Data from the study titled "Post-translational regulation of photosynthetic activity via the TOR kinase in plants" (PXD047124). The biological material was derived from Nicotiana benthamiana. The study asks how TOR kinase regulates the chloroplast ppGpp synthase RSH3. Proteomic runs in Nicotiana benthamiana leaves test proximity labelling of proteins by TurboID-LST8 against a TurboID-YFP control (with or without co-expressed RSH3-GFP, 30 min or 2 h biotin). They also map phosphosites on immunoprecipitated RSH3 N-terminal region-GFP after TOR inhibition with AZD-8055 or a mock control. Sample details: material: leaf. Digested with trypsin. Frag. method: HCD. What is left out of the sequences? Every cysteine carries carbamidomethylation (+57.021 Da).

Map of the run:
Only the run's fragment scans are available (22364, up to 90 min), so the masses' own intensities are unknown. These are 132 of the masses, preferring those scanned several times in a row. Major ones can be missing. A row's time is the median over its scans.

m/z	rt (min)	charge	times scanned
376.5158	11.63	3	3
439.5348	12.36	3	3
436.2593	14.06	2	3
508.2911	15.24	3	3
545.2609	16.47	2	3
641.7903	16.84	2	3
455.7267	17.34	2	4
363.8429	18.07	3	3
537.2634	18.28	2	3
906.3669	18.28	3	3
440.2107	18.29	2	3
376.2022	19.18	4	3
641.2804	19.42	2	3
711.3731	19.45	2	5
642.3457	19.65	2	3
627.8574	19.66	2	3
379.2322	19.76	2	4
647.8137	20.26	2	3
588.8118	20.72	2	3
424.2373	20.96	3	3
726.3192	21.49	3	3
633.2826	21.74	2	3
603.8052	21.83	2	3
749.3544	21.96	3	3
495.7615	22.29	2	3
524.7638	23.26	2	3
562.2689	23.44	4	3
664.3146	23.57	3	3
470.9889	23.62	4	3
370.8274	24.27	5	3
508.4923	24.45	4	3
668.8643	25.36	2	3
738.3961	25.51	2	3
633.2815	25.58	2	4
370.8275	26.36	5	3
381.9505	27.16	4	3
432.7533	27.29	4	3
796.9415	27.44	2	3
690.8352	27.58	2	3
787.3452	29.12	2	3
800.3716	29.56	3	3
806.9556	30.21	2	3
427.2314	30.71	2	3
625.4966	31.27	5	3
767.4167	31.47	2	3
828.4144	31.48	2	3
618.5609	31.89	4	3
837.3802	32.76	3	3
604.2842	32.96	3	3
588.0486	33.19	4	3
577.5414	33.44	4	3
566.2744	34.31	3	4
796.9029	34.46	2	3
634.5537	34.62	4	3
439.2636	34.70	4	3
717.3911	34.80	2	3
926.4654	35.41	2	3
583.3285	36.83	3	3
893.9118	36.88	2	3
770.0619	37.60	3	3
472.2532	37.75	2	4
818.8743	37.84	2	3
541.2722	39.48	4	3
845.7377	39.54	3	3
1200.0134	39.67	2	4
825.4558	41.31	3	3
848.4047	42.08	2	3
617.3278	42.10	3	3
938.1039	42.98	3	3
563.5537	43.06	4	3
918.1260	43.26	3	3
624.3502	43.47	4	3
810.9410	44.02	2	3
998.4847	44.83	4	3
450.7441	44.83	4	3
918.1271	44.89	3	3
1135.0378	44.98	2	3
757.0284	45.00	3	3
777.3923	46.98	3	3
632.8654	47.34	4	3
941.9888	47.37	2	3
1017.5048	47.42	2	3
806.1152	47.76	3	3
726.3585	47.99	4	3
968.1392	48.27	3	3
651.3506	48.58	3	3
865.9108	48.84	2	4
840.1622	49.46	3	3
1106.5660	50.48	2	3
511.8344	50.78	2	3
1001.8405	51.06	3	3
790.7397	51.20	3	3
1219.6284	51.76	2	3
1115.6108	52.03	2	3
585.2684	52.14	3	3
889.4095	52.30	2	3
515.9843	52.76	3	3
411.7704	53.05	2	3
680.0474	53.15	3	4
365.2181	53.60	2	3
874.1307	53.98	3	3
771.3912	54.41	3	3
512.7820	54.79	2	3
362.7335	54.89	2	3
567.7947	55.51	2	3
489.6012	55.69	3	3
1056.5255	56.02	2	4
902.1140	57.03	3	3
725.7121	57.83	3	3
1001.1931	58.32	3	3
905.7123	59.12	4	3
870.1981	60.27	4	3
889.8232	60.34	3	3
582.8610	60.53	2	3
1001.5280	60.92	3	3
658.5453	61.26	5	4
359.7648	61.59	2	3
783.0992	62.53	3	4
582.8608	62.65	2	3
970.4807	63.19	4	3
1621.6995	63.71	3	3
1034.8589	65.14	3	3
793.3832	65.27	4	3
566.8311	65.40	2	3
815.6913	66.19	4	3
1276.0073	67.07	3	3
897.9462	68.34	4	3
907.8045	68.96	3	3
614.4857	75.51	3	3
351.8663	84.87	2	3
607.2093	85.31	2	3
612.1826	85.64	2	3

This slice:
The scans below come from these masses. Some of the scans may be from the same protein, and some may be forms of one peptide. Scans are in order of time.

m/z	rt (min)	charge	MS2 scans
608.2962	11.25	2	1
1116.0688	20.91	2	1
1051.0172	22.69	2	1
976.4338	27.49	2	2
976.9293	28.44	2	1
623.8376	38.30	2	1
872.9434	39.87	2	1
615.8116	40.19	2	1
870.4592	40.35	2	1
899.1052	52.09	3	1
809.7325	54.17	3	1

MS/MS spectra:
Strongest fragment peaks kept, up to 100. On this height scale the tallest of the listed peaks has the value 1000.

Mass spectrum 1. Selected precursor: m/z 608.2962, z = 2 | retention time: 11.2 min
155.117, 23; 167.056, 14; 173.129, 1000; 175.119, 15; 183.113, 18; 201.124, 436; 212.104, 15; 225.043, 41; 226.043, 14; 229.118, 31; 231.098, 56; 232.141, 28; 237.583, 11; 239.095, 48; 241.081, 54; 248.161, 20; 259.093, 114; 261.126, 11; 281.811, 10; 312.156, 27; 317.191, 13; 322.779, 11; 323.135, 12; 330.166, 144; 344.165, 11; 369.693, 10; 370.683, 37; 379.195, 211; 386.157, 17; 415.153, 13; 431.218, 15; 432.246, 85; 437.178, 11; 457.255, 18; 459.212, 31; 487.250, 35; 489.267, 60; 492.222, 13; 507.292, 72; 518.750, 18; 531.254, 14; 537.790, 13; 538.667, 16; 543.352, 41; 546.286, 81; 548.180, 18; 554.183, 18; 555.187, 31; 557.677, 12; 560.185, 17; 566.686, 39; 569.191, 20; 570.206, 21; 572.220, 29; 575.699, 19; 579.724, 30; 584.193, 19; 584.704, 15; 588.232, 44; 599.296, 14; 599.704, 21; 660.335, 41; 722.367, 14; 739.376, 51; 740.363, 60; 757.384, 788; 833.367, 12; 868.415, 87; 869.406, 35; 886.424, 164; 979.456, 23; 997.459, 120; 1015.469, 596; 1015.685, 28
Fragment matches: 173.13 [a2+] | 183.11 [b2-H2O+] | 201.12 [b2+] | 212.10 [internal PN] | 229.12 [internal VE] | 231.10 [internal EE-CO] | 241.08 [internal EE-H2O] | 248.16 [y2+] | 259.09 [internal EE] | 312.16 [b3-H2O+] | 330.17 [b3+] | 370.68 [y8-NH3++] | 379.20 [y8++] | 432.25 [y4+] | 459.21 [b4+] | 489.27 [y5+] | 546.29 [y6+] | 599.30 [precursor-H2O++] | 660.34 [y7+] | 739.38 [y8-H2O+] | 740.36 [y8-NH3+] | 757.38 [y8+] | 868.42 [y9-H2O+] | 869.41 [y9-NH3+] | 886.42 [y9+] | 997.46 [y10-H2O+] | 1015.47 [y10+]
Leading candidate: TVEEPNGGPSTK (0.99)

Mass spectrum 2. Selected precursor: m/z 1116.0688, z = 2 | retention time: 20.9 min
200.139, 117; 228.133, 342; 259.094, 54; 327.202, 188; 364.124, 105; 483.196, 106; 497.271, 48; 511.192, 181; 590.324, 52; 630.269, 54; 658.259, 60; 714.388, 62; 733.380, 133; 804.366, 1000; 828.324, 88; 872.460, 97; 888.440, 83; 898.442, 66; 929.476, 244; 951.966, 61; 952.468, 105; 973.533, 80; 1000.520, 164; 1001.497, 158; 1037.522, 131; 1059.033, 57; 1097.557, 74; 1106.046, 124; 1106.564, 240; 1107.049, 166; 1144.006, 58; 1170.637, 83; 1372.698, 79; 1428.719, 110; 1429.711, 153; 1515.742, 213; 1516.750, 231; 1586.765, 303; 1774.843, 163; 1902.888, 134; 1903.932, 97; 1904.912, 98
Fragment matches: 200.14 [a2+] | 228.13 [b2+] | 327.20 [b3+] | 590.32 [y5+] | 714.39 [b7+] | 872.46 [y8+] | 898.44 [b10-NH3+] | 929.48 [y9+] | 951.97 [y21++] | 952.47 [y21++ isotope] | 1000.52 [y10+] | 1001.50 [y22++] | 1106.05 [precursor-H2O++] | 1106.56 [precursor-NH3++] | 1170.64 [y12+] | 1428.72 [y16+] | 1429.71 [y16+ isotope] | 1515.74 [y17+] | 1516.75 [y17+ isotope] | 1586.77 [y18+] | 1774.84 [y20+]
Leading candidate: NLVQSTASGGGSGLAGPNAASERK selected as M+2 (0.90)

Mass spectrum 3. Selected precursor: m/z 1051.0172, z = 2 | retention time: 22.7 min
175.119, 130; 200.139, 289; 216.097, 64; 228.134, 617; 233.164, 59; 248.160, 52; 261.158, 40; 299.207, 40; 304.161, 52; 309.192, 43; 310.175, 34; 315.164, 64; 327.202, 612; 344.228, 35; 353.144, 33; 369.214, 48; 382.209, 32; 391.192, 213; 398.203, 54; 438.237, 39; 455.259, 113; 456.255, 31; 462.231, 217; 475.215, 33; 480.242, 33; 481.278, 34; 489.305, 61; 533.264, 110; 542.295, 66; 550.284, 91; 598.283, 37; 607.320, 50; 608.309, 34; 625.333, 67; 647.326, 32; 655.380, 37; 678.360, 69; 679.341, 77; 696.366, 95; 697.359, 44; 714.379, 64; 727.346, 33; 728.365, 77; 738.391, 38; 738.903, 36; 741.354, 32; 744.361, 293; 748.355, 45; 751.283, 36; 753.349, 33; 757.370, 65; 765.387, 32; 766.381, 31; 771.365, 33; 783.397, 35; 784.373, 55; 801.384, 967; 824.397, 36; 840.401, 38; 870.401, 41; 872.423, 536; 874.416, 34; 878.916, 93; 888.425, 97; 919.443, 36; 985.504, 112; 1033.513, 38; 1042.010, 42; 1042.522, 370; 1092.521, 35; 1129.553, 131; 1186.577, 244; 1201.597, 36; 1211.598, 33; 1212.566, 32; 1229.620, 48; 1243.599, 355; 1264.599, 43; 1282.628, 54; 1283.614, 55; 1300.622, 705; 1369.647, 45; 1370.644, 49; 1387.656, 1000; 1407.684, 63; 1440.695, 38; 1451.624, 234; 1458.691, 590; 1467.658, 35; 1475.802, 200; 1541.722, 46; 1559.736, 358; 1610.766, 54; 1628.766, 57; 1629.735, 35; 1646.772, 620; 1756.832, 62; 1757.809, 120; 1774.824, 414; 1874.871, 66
Fragment matches: 175.12 [y1+] | 200.14 [a2+] | 216.10 [internal QS] | 228.13 [b2+] | 299.21 [a3+] | 304.16 [y2+] | 309.19 [b3-H2O+] | 310.18 [b3-NH3+] | 315.16 [internal VQS] | 327.20 [b3+] | 391.19 [y3+] | 438.24 [b4-NH3+] | 455.26 [b4+] | 462.23 [y4+] | 533.26 [y5+] | 542.30 [b5+] | 625.33 [b6-H2O+] | 696.37 [b7-H2O+] | 714.38 [b7+] | 744.36 [y7+] | 771.37 [y18-H2O++] | 783.40 [b8-H2O+] | 784.37 [b8-NH3+] | 801.38 [y8+] | 872.42 [y9+] | 878.92 [y20-H2O++] | 985.50 [y10+] | 1042.01 [precursor-H2O++] | 1042.52 [y11+] | 1129.55 [y12+] | 1186.58 [y13+] | 1211.60 [b14-H2O+] | 1229.62 [b14+] | 1243.60 [y14+] | 1282.63 [b15-H2O+] | 1283.61 [b15-NH3+] | 1300.62 [y15+] | 1369.65 [y16-H2O+] | 1370.64 [y16-H2O+ isotope] | 1387.66 [y16+] | 1458.69 [y17+] | 1541.72 [y18-H2O+] | 1559.74 [y18+] | 1628.77 [y19-H2O+] | 1629.74 [y19-NH3+] | 1646.77 [y19+] | 1756.83 [y20-H2O+] | 1757.81 [y20-NH3+] | 1774.82 [y20+]
Leading candidate: NLVQSTASGGGSGLAGPNAASER (0.99)

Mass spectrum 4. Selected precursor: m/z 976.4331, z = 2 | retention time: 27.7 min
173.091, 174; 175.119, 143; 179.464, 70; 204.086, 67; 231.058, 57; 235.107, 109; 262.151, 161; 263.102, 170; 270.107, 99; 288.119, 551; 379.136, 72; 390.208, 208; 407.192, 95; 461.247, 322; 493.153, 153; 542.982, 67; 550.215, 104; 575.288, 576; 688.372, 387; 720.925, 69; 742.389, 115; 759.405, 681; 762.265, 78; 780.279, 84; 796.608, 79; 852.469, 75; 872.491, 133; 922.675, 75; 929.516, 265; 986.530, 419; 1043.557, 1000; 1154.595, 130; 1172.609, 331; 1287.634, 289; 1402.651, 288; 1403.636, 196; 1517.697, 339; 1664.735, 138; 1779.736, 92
Fragment matches: 173.09 [b2+] | 175.12 [y1+] | 235.11 [internal DF-CO] | 262.15 [y2+] | 263.10 [internal DF] | 270.11 [b3-H2O+] | 288.12 [b3+] | 390.21 [y3+] | 461.25 [y4+] | 493.15 [internal DFDD] | 550.22 [b5+] | 575.29 [y5+] | 688.37 [y6+] | 742.39 [y7-NH3+] | 759.41 [y7+] | 762.27 [b7-H2O+] | 872.49 [y8+] | 929.52 [y9+] | 986.53 [y10+] | 1043.56 [y11+] | 1154.60 [y12-H2O+] | 1172.61 [y12+] | 1287.63 [y13+] | 1402.65 [y14+] | 1517.70 [y15+] | 1664.74 [y16+]
Leading candidate: TADFDDDEGGGLALNAQSR (0.99)

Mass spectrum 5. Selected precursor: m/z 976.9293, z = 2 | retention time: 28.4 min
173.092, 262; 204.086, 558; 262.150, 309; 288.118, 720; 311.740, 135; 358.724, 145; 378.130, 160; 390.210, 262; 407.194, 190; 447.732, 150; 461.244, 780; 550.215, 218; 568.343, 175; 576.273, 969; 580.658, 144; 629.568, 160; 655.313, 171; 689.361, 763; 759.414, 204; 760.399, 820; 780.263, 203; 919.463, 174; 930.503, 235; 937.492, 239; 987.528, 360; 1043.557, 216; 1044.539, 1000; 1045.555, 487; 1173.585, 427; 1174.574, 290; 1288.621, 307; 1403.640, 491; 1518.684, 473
Against scan 4, this peptide measures about 0.99 Da heavier. Shared peaks include that scan's b2+, b3+, b5+, y2+, y3+ and y4+. Moved by the same mass: that scan's y5+ to 576.27, y6+ to 689.36, y7+ to 760.40, y9+ to 930.50, y10+ to 987.53.
Fragment matches: 173.09 [b2+] | 262.15 [y2+] | 288.12 [b3+] | 378.13 [internal DFD] | 390.21 [y3+] | 461.24 [y4+] | 550.22 [b5+] | 576.27 [y5+] | 689.36 [y6+] | 760.40 [y7+] | 780.26 [b7+] | 930.50 [y9+] | 987.53 [y10+] | 1044.54 [y11+] | 1173.59 [y12+] | 1288.62 [y13+] | 1403.64 [y14+] | 1518.68 [y15+]
Leading candidate: TADFDDDEGGGLALN[+0.9840]AQSR (0.98)

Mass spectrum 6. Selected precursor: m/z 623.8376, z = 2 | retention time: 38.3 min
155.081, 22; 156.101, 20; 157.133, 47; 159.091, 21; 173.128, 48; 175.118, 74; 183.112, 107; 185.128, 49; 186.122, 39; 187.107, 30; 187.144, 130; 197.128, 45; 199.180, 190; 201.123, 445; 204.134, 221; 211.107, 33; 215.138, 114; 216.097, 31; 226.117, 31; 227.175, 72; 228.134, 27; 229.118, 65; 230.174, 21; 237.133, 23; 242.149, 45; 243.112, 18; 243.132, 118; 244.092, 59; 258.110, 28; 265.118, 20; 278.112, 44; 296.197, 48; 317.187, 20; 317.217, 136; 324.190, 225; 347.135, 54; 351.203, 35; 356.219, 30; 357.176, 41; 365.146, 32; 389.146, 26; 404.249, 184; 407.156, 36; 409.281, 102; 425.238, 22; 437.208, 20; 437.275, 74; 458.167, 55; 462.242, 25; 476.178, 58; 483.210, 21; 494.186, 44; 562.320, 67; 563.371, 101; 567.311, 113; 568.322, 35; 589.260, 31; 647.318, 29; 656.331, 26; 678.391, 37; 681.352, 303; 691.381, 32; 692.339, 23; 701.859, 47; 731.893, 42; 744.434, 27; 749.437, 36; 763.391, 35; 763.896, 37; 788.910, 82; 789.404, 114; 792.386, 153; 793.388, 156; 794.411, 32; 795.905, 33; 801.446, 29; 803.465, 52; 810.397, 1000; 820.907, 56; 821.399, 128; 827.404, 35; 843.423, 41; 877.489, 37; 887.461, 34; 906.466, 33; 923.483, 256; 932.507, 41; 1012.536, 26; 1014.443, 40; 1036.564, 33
Fragment matches: 173.13 [internal SL-CO] | 183.11 [a2+] | 186.12 [y2-H2O+] | 187.11 [y2-NH3+] | 199.18 [internal LI-CO] | 201.12 [internal SL] | 204.13 [y2+] | 211.11 [b2+] | 215.14 [internal IE-CO] | 216.10 [internal EN-CO] | 227.18 [internal LI] | 243.13 [internal IE] | 244.09 [internal EN] | 278.11 [internal NY] | 296.20 [a3+] | 317.22 [y3+] | 324.19 [b3+] | 347.14 [internal NYS-H2O] | 356.22 [internal LIE] | 357.18 [internal IEN] | 365.15 [internal NYS] | 389.15 [internal ENY-H2O] | 404.25 [y4+] | 407.16 [internal ENY] | 409.28 [a4+] | 437.28 [b4+] | 462.24 [y8++] | 494.19 [internal ENYS] | 567.31 [y5+] | 568.32 [y10++] | 681.35 [y6+] | 792.39 [y7-H2O+] | 793.39 [y7-H2O+ isotope] | 810.40 [y7+] | 843.42 [b7+] | 923.48 [y8+] | 1036.56 [y9+]
Leading candidate: [-17.0265]-QVLIENYSLGK (0.99)

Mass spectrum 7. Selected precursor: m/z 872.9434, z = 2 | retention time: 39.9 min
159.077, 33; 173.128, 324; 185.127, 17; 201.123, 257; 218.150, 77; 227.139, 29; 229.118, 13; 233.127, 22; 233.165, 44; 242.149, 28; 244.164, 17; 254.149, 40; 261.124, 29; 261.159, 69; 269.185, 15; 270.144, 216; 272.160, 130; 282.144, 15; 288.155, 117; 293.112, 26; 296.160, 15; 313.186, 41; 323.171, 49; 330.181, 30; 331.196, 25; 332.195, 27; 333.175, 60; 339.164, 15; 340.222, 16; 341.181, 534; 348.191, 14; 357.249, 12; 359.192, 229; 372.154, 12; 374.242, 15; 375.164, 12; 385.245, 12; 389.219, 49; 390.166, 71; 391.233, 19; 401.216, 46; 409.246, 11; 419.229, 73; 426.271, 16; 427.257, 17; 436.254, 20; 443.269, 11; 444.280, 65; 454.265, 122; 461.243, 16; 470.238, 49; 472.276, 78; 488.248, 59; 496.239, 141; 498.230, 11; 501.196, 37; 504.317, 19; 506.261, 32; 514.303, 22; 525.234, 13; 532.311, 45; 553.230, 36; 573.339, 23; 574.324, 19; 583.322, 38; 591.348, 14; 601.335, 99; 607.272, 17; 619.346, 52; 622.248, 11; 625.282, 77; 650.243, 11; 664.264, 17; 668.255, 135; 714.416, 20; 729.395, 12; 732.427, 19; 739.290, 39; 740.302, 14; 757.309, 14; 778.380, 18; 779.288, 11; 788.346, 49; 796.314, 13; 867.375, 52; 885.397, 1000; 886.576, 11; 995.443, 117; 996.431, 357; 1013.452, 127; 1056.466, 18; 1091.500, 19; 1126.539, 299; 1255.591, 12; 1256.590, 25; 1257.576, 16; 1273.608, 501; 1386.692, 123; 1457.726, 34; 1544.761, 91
Fragment matches: 159.08 [internal SA] | 173.13 [a2+] | 185.13 [internal AI] | 201.12 [b2+] | 218.15 [y2+] | 233.13 [internal PY-CO] | 233.17 [internal IF-CO] | 242.15 [internal LQ] | 254.15 [internal ISA-H2O] | 261.12 [internal PY] | 261.16 [internal IF] | 270.14 [b3-H2O+] | 272.16 [internal ISA] | 288.16 [b3+] | 293.11 [internal YE] | 331.20 [a4+] | 332.20 [internal AIF] | 333.18 [y3+] | 341.18 [b4-H2O+] | 359.19 [b4+] | 372.15 [internal PYE-H2O] | 374.24 [internal IFL] | 385.25 [internal ISAI] | 389.22 [internal FLQ] | 390.17 [internal PYE] | 419.23 [internal SAIF] | 444.28 [a5+] | 454.27 [b5-H2O+] | 472.28 [b5+] | 496.24 [y4+] | 498.23 [y8-H2O++] | 553.23 [internal PYEY] | 591.35 [a6+] | 601.34 [b6-H2O+] | 607.27 [y5-H2O+] | 619.35 [b6+] | 625.28 [y5+] | 668.26 [internal PYEYD] | 714.42 [b7-H2O+] | 732.43 [b7+] | 739.29 [internal PYEYDA] | 788.35 [y6+] | 885.40 [y7+] | 995.44 [y8-H2O+] | 996.43 [y8-NH3+] | 1013.45 [y8+] | 1126.54 [y9+] | 1255.59 [y10-H2O+] | 1256.59 [y10-NH3+] | 1273.61 [y10+] | 1386.69 [y11+] | 1457.73 [y12+] | 1544.76 [y13+]
Leading candidate: SISAIFLQPYEYDAK (0.99)

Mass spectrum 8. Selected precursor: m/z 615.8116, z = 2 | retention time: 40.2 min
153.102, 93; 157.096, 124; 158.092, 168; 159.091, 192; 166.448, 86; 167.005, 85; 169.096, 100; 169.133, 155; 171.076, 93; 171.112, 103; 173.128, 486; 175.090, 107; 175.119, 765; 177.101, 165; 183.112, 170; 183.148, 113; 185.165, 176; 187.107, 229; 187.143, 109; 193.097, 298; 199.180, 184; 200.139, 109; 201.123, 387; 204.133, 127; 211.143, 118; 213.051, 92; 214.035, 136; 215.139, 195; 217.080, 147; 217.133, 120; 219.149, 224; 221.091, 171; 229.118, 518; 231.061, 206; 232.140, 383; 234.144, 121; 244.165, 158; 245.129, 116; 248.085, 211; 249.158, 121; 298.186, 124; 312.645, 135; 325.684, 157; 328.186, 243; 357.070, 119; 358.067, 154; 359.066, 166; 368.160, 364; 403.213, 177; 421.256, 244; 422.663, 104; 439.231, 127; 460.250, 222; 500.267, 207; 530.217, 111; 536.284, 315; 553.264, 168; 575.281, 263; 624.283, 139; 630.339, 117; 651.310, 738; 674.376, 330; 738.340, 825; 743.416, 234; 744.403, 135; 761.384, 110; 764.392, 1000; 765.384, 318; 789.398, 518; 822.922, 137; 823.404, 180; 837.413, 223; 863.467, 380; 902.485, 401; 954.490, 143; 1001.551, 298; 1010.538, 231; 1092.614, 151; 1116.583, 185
Fragment matches: 158.09 [y1-NH3+] | 175.12 [y1+] | 193.10 [a2+] | 221.09 [b2+] | 328.19 [internal VLN[+0.9840]] | 368.16 [b3+] | 421.26 [y3+] | 536.28 [y4+] | 651.31 [y5+] | 764.39 [y6+] | 863.47 [y7+] | 1010.54 [y8+]
Leading candidate: GYFVLN[+0.9840]DVFR (0.99)

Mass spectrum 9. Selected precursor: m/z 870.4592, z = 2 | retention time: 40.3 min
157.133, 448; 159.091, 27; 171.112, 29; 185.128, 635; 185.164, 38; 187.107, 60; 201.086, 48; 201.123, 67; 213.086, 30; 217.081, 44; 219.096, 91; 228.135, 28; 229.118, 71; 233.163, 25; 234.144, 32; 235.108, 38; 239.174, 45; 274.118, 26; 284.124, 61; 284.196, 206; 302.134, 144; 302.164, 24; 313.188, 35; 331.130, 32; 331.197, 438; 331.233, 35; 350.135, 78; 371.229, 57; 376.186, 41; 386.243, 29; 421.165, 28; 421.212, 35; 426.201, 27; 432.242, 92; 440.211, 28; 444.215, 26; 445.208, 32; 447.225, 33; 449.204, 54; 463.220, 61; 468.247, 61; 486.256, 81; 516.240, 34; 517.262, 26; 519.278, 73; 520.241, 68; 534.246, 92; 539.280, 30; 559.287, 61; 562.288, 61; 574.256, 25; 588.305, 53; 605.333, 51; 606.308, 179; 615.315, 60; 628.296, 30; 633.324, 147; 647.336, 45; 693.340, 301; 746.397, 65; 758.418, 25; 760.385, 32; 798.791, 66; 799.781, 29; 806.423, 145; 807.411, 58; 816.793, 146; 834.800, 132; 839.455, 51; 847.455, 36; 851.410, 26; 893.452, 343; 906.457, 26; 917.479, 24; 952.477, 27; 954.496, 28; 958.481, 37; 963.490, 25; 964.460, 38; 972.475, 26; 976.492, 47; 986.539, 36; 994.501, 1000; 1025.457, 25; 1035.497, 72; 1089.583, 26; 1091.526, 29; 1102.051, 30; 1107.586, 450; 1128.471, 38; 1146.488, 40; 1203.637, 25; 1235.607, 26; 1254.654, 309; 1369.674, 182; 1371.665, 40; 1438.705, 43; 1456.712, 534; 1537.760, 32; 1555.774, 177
Fragment matches: 157.13 [a2+] | 185.13 [b2+] | 187.11 [internal VS] | 201.12 [internal SL] | 234.14 [y2+] | 284.12 [internal VSD-H2O] | 284.20 [b3+] | 302.13 [internal VSD] | 313.19 [y3-H2O+] | 331.20 [y3+] | 350.14 [internal SDF] | 371.23 [b4+] | 376.19 [internal DFI] | 432.24 [y4+] | 449.20 [internal VSDF] | 463.22 [internal SDFI] | 468.25 [b5-H2O+] | 486.26 [b5+] | 519.28 [y5+] | 606.31 [y6+] | 615.32 [b6-H2O+] | 633.32 [b6+] | 693.34 [y7+] | 806.42 [y8+] | 847.46 [b8+] | 893.45 [y9+] | 976.49 [y10-H2O+] | 994.50 [y10+] | 1089.58 [y11-H2O+] | 1107.59 [y11+] | 1254.65 [y12+] | 1369.67 [y13+] | 1438.71 [y14-H2O+] | 1456.71 [y14+] | 1537.76 [y15-H2O+] | 1555.77 [y15+]
Leading candidate: AIVSDFITSLSSSTPSK (0.99)

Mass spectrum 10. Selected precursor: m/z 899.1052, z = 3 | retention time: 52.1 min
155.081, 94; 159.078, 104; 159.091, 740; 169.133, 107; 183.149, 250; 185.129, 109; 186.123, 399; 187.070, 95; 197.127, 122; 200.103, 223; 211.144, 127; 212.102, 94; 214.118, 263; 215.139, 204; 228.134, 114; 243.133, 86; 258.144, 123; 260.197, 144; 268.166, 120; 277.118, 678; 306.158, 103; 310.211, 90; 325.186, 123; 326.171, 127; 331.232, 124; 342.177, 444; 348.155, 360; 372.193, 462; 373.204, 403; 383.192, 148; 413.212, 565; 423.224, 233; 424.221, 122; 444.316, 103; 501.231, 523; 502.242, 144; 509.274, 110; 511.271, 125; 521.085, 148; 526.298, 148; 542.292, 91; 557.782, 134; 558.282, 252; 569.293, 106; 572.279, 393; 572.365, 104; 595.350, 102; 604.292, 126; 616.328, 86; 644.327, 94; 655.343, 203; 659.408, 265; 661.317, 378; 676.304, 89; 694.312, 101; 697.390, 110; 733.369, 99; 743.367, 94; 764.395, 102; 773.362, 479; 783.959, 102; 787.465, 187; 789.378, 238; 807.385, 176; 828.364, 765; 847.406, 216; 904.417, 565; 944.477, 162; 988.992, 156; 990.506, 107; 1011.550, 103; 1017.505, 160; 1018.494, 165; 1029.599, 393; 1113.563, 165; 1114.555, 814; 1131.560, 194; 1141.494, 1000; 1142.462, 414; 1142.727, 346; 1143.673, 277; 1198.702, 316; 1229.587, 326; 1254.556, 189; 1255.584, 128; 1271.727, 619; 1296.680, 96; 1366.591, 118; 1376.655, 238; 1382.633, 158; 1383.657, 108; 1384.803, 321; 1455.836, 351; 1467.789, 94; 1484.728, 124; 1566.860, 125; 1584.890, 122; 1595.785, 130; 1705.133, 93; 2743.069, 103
Fragment matches: 197.13 [a2+] | 372.19 [b3+] | 501.23 [b4+] | 572.28 [b5+] | 789.38 [y14-NH3++] | 828.36 [y7+] | 988.99 [y18++] | 1141.49 [y10+] | 1254.56 [y11+] | 1382.63 [y12+]
Leading candidate: [-17.0265]-QIFEAFGPVELVQLPTDPETGHCK (0.90)
Probably co-isolated: NVQALEIELQSQLALK, charge 2, m/z 899.01; its peaks: 214.12 [b2+] | 260.20 [y2+] | 331.23 [y3+] | 342.18 [b3+] | 413.21 [b4+] | 444.32 [y4+] | 526.30 [b5+] | 655.34 [b6+] | 659.41 [y6+] | 787.47 [y7+] | 1029.60 [y9+] | 1271.73 [y11+] | 1384.80 [y12+] | 1455.84 [y13+]

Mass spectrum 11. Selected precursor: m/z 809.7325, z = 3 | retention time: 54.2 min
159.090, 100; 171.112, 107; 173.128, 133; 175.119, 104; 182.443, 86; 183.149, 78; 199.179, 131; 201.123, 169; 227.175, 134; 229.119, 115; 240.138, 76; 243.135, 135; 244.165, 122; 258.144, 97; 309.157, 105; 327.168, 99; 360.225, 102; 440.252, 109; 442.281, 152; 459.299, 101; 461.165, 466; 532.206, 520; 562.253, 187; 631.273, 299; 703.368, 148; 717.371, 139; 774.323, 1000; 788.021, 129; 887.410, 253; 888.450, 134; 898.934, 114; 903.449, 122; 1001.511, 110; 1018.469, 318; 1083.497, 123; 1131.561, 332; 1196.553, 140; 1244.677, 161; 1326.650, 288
Fragment matches: 199.18 [a2+] | 227.18 [b2+] | 360.23 [y3+] | 459.30 [y4+] | 717.37 [y6+] | 903.45 [y8+] | 1018.47 [y9+] | 1083.50 [b9+] | 1131.56 [y10+] | 1196.55 [b10+]
Leading candidate: IIGFDEYMNLVLDDAEEVNVK selected as M+1 (0.90)

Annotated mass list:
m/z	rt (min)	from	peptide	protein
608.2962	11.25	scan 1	TVEEPNGGPSTK	RNA-binding protein 39 (A0A1U7W8I2)
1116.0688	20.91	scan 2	NLVQSTASGGGSGLAGPNAASERK selected as M+2	RNA-binding protein 39 (A0A1U7W8I2)
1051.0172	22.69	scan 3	NLVQSTASGGGSGLAGPNAASER	RNA-binding protein 39 (A0A1U7W8I2)
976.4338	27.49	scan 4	TADFDDDEGGGLALNAQSR	RNA-binding protein 39 (A0A1U7W8I2)
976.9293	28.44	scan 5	TADFDDDEGGGLALN[+0.9840]AQSR	RNA-binding protein 39 (A0A1U7W8I2)
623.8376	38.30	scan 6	[-17.0265]-QVLIENYSLGK	a variant or close relative of PHI-1
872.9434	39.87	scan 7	SISAIFLQPYEYDAK	RNA-binding protein 39 (A0A1U7W8I2)
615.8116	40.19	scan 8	GYFVLN[+0.9840]DVFR	Ras GTPase-activating protein-binding protein 2 (A0A1U7VHZ2)
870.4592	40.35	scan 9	AIVSDFITSLSSSTPSK	PHI-1
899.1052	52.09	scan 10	[-17.0265]-QIFEAFGPVELVQLPTDPETGHCK	RNA-binding protein 39 (A0A1U7W8I2)
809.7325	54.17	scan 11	IIGFDEYMNLVLDDAEEVNVK selected as M+1	Small nuclear ribonucleoprotein E (A0A1U7WZB6)

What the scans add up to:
- Scans 1, 2, 3, 4, 5, 7 and 10: 6 peptides of RNA-binding protein 39 (LOC104224912, A0A1U7W8I2, Nicotiana sylvestris). These scans cover residues 12-23, 294-317, 334-357, 405-423 and 563-577 of its 582 residues.
- Scans 6 and 9: 2 peptides of Protein PHOSPHATE-INDUCED 1 (PHI-1, O82161, Nicotiana tabacum) or of its close relatives.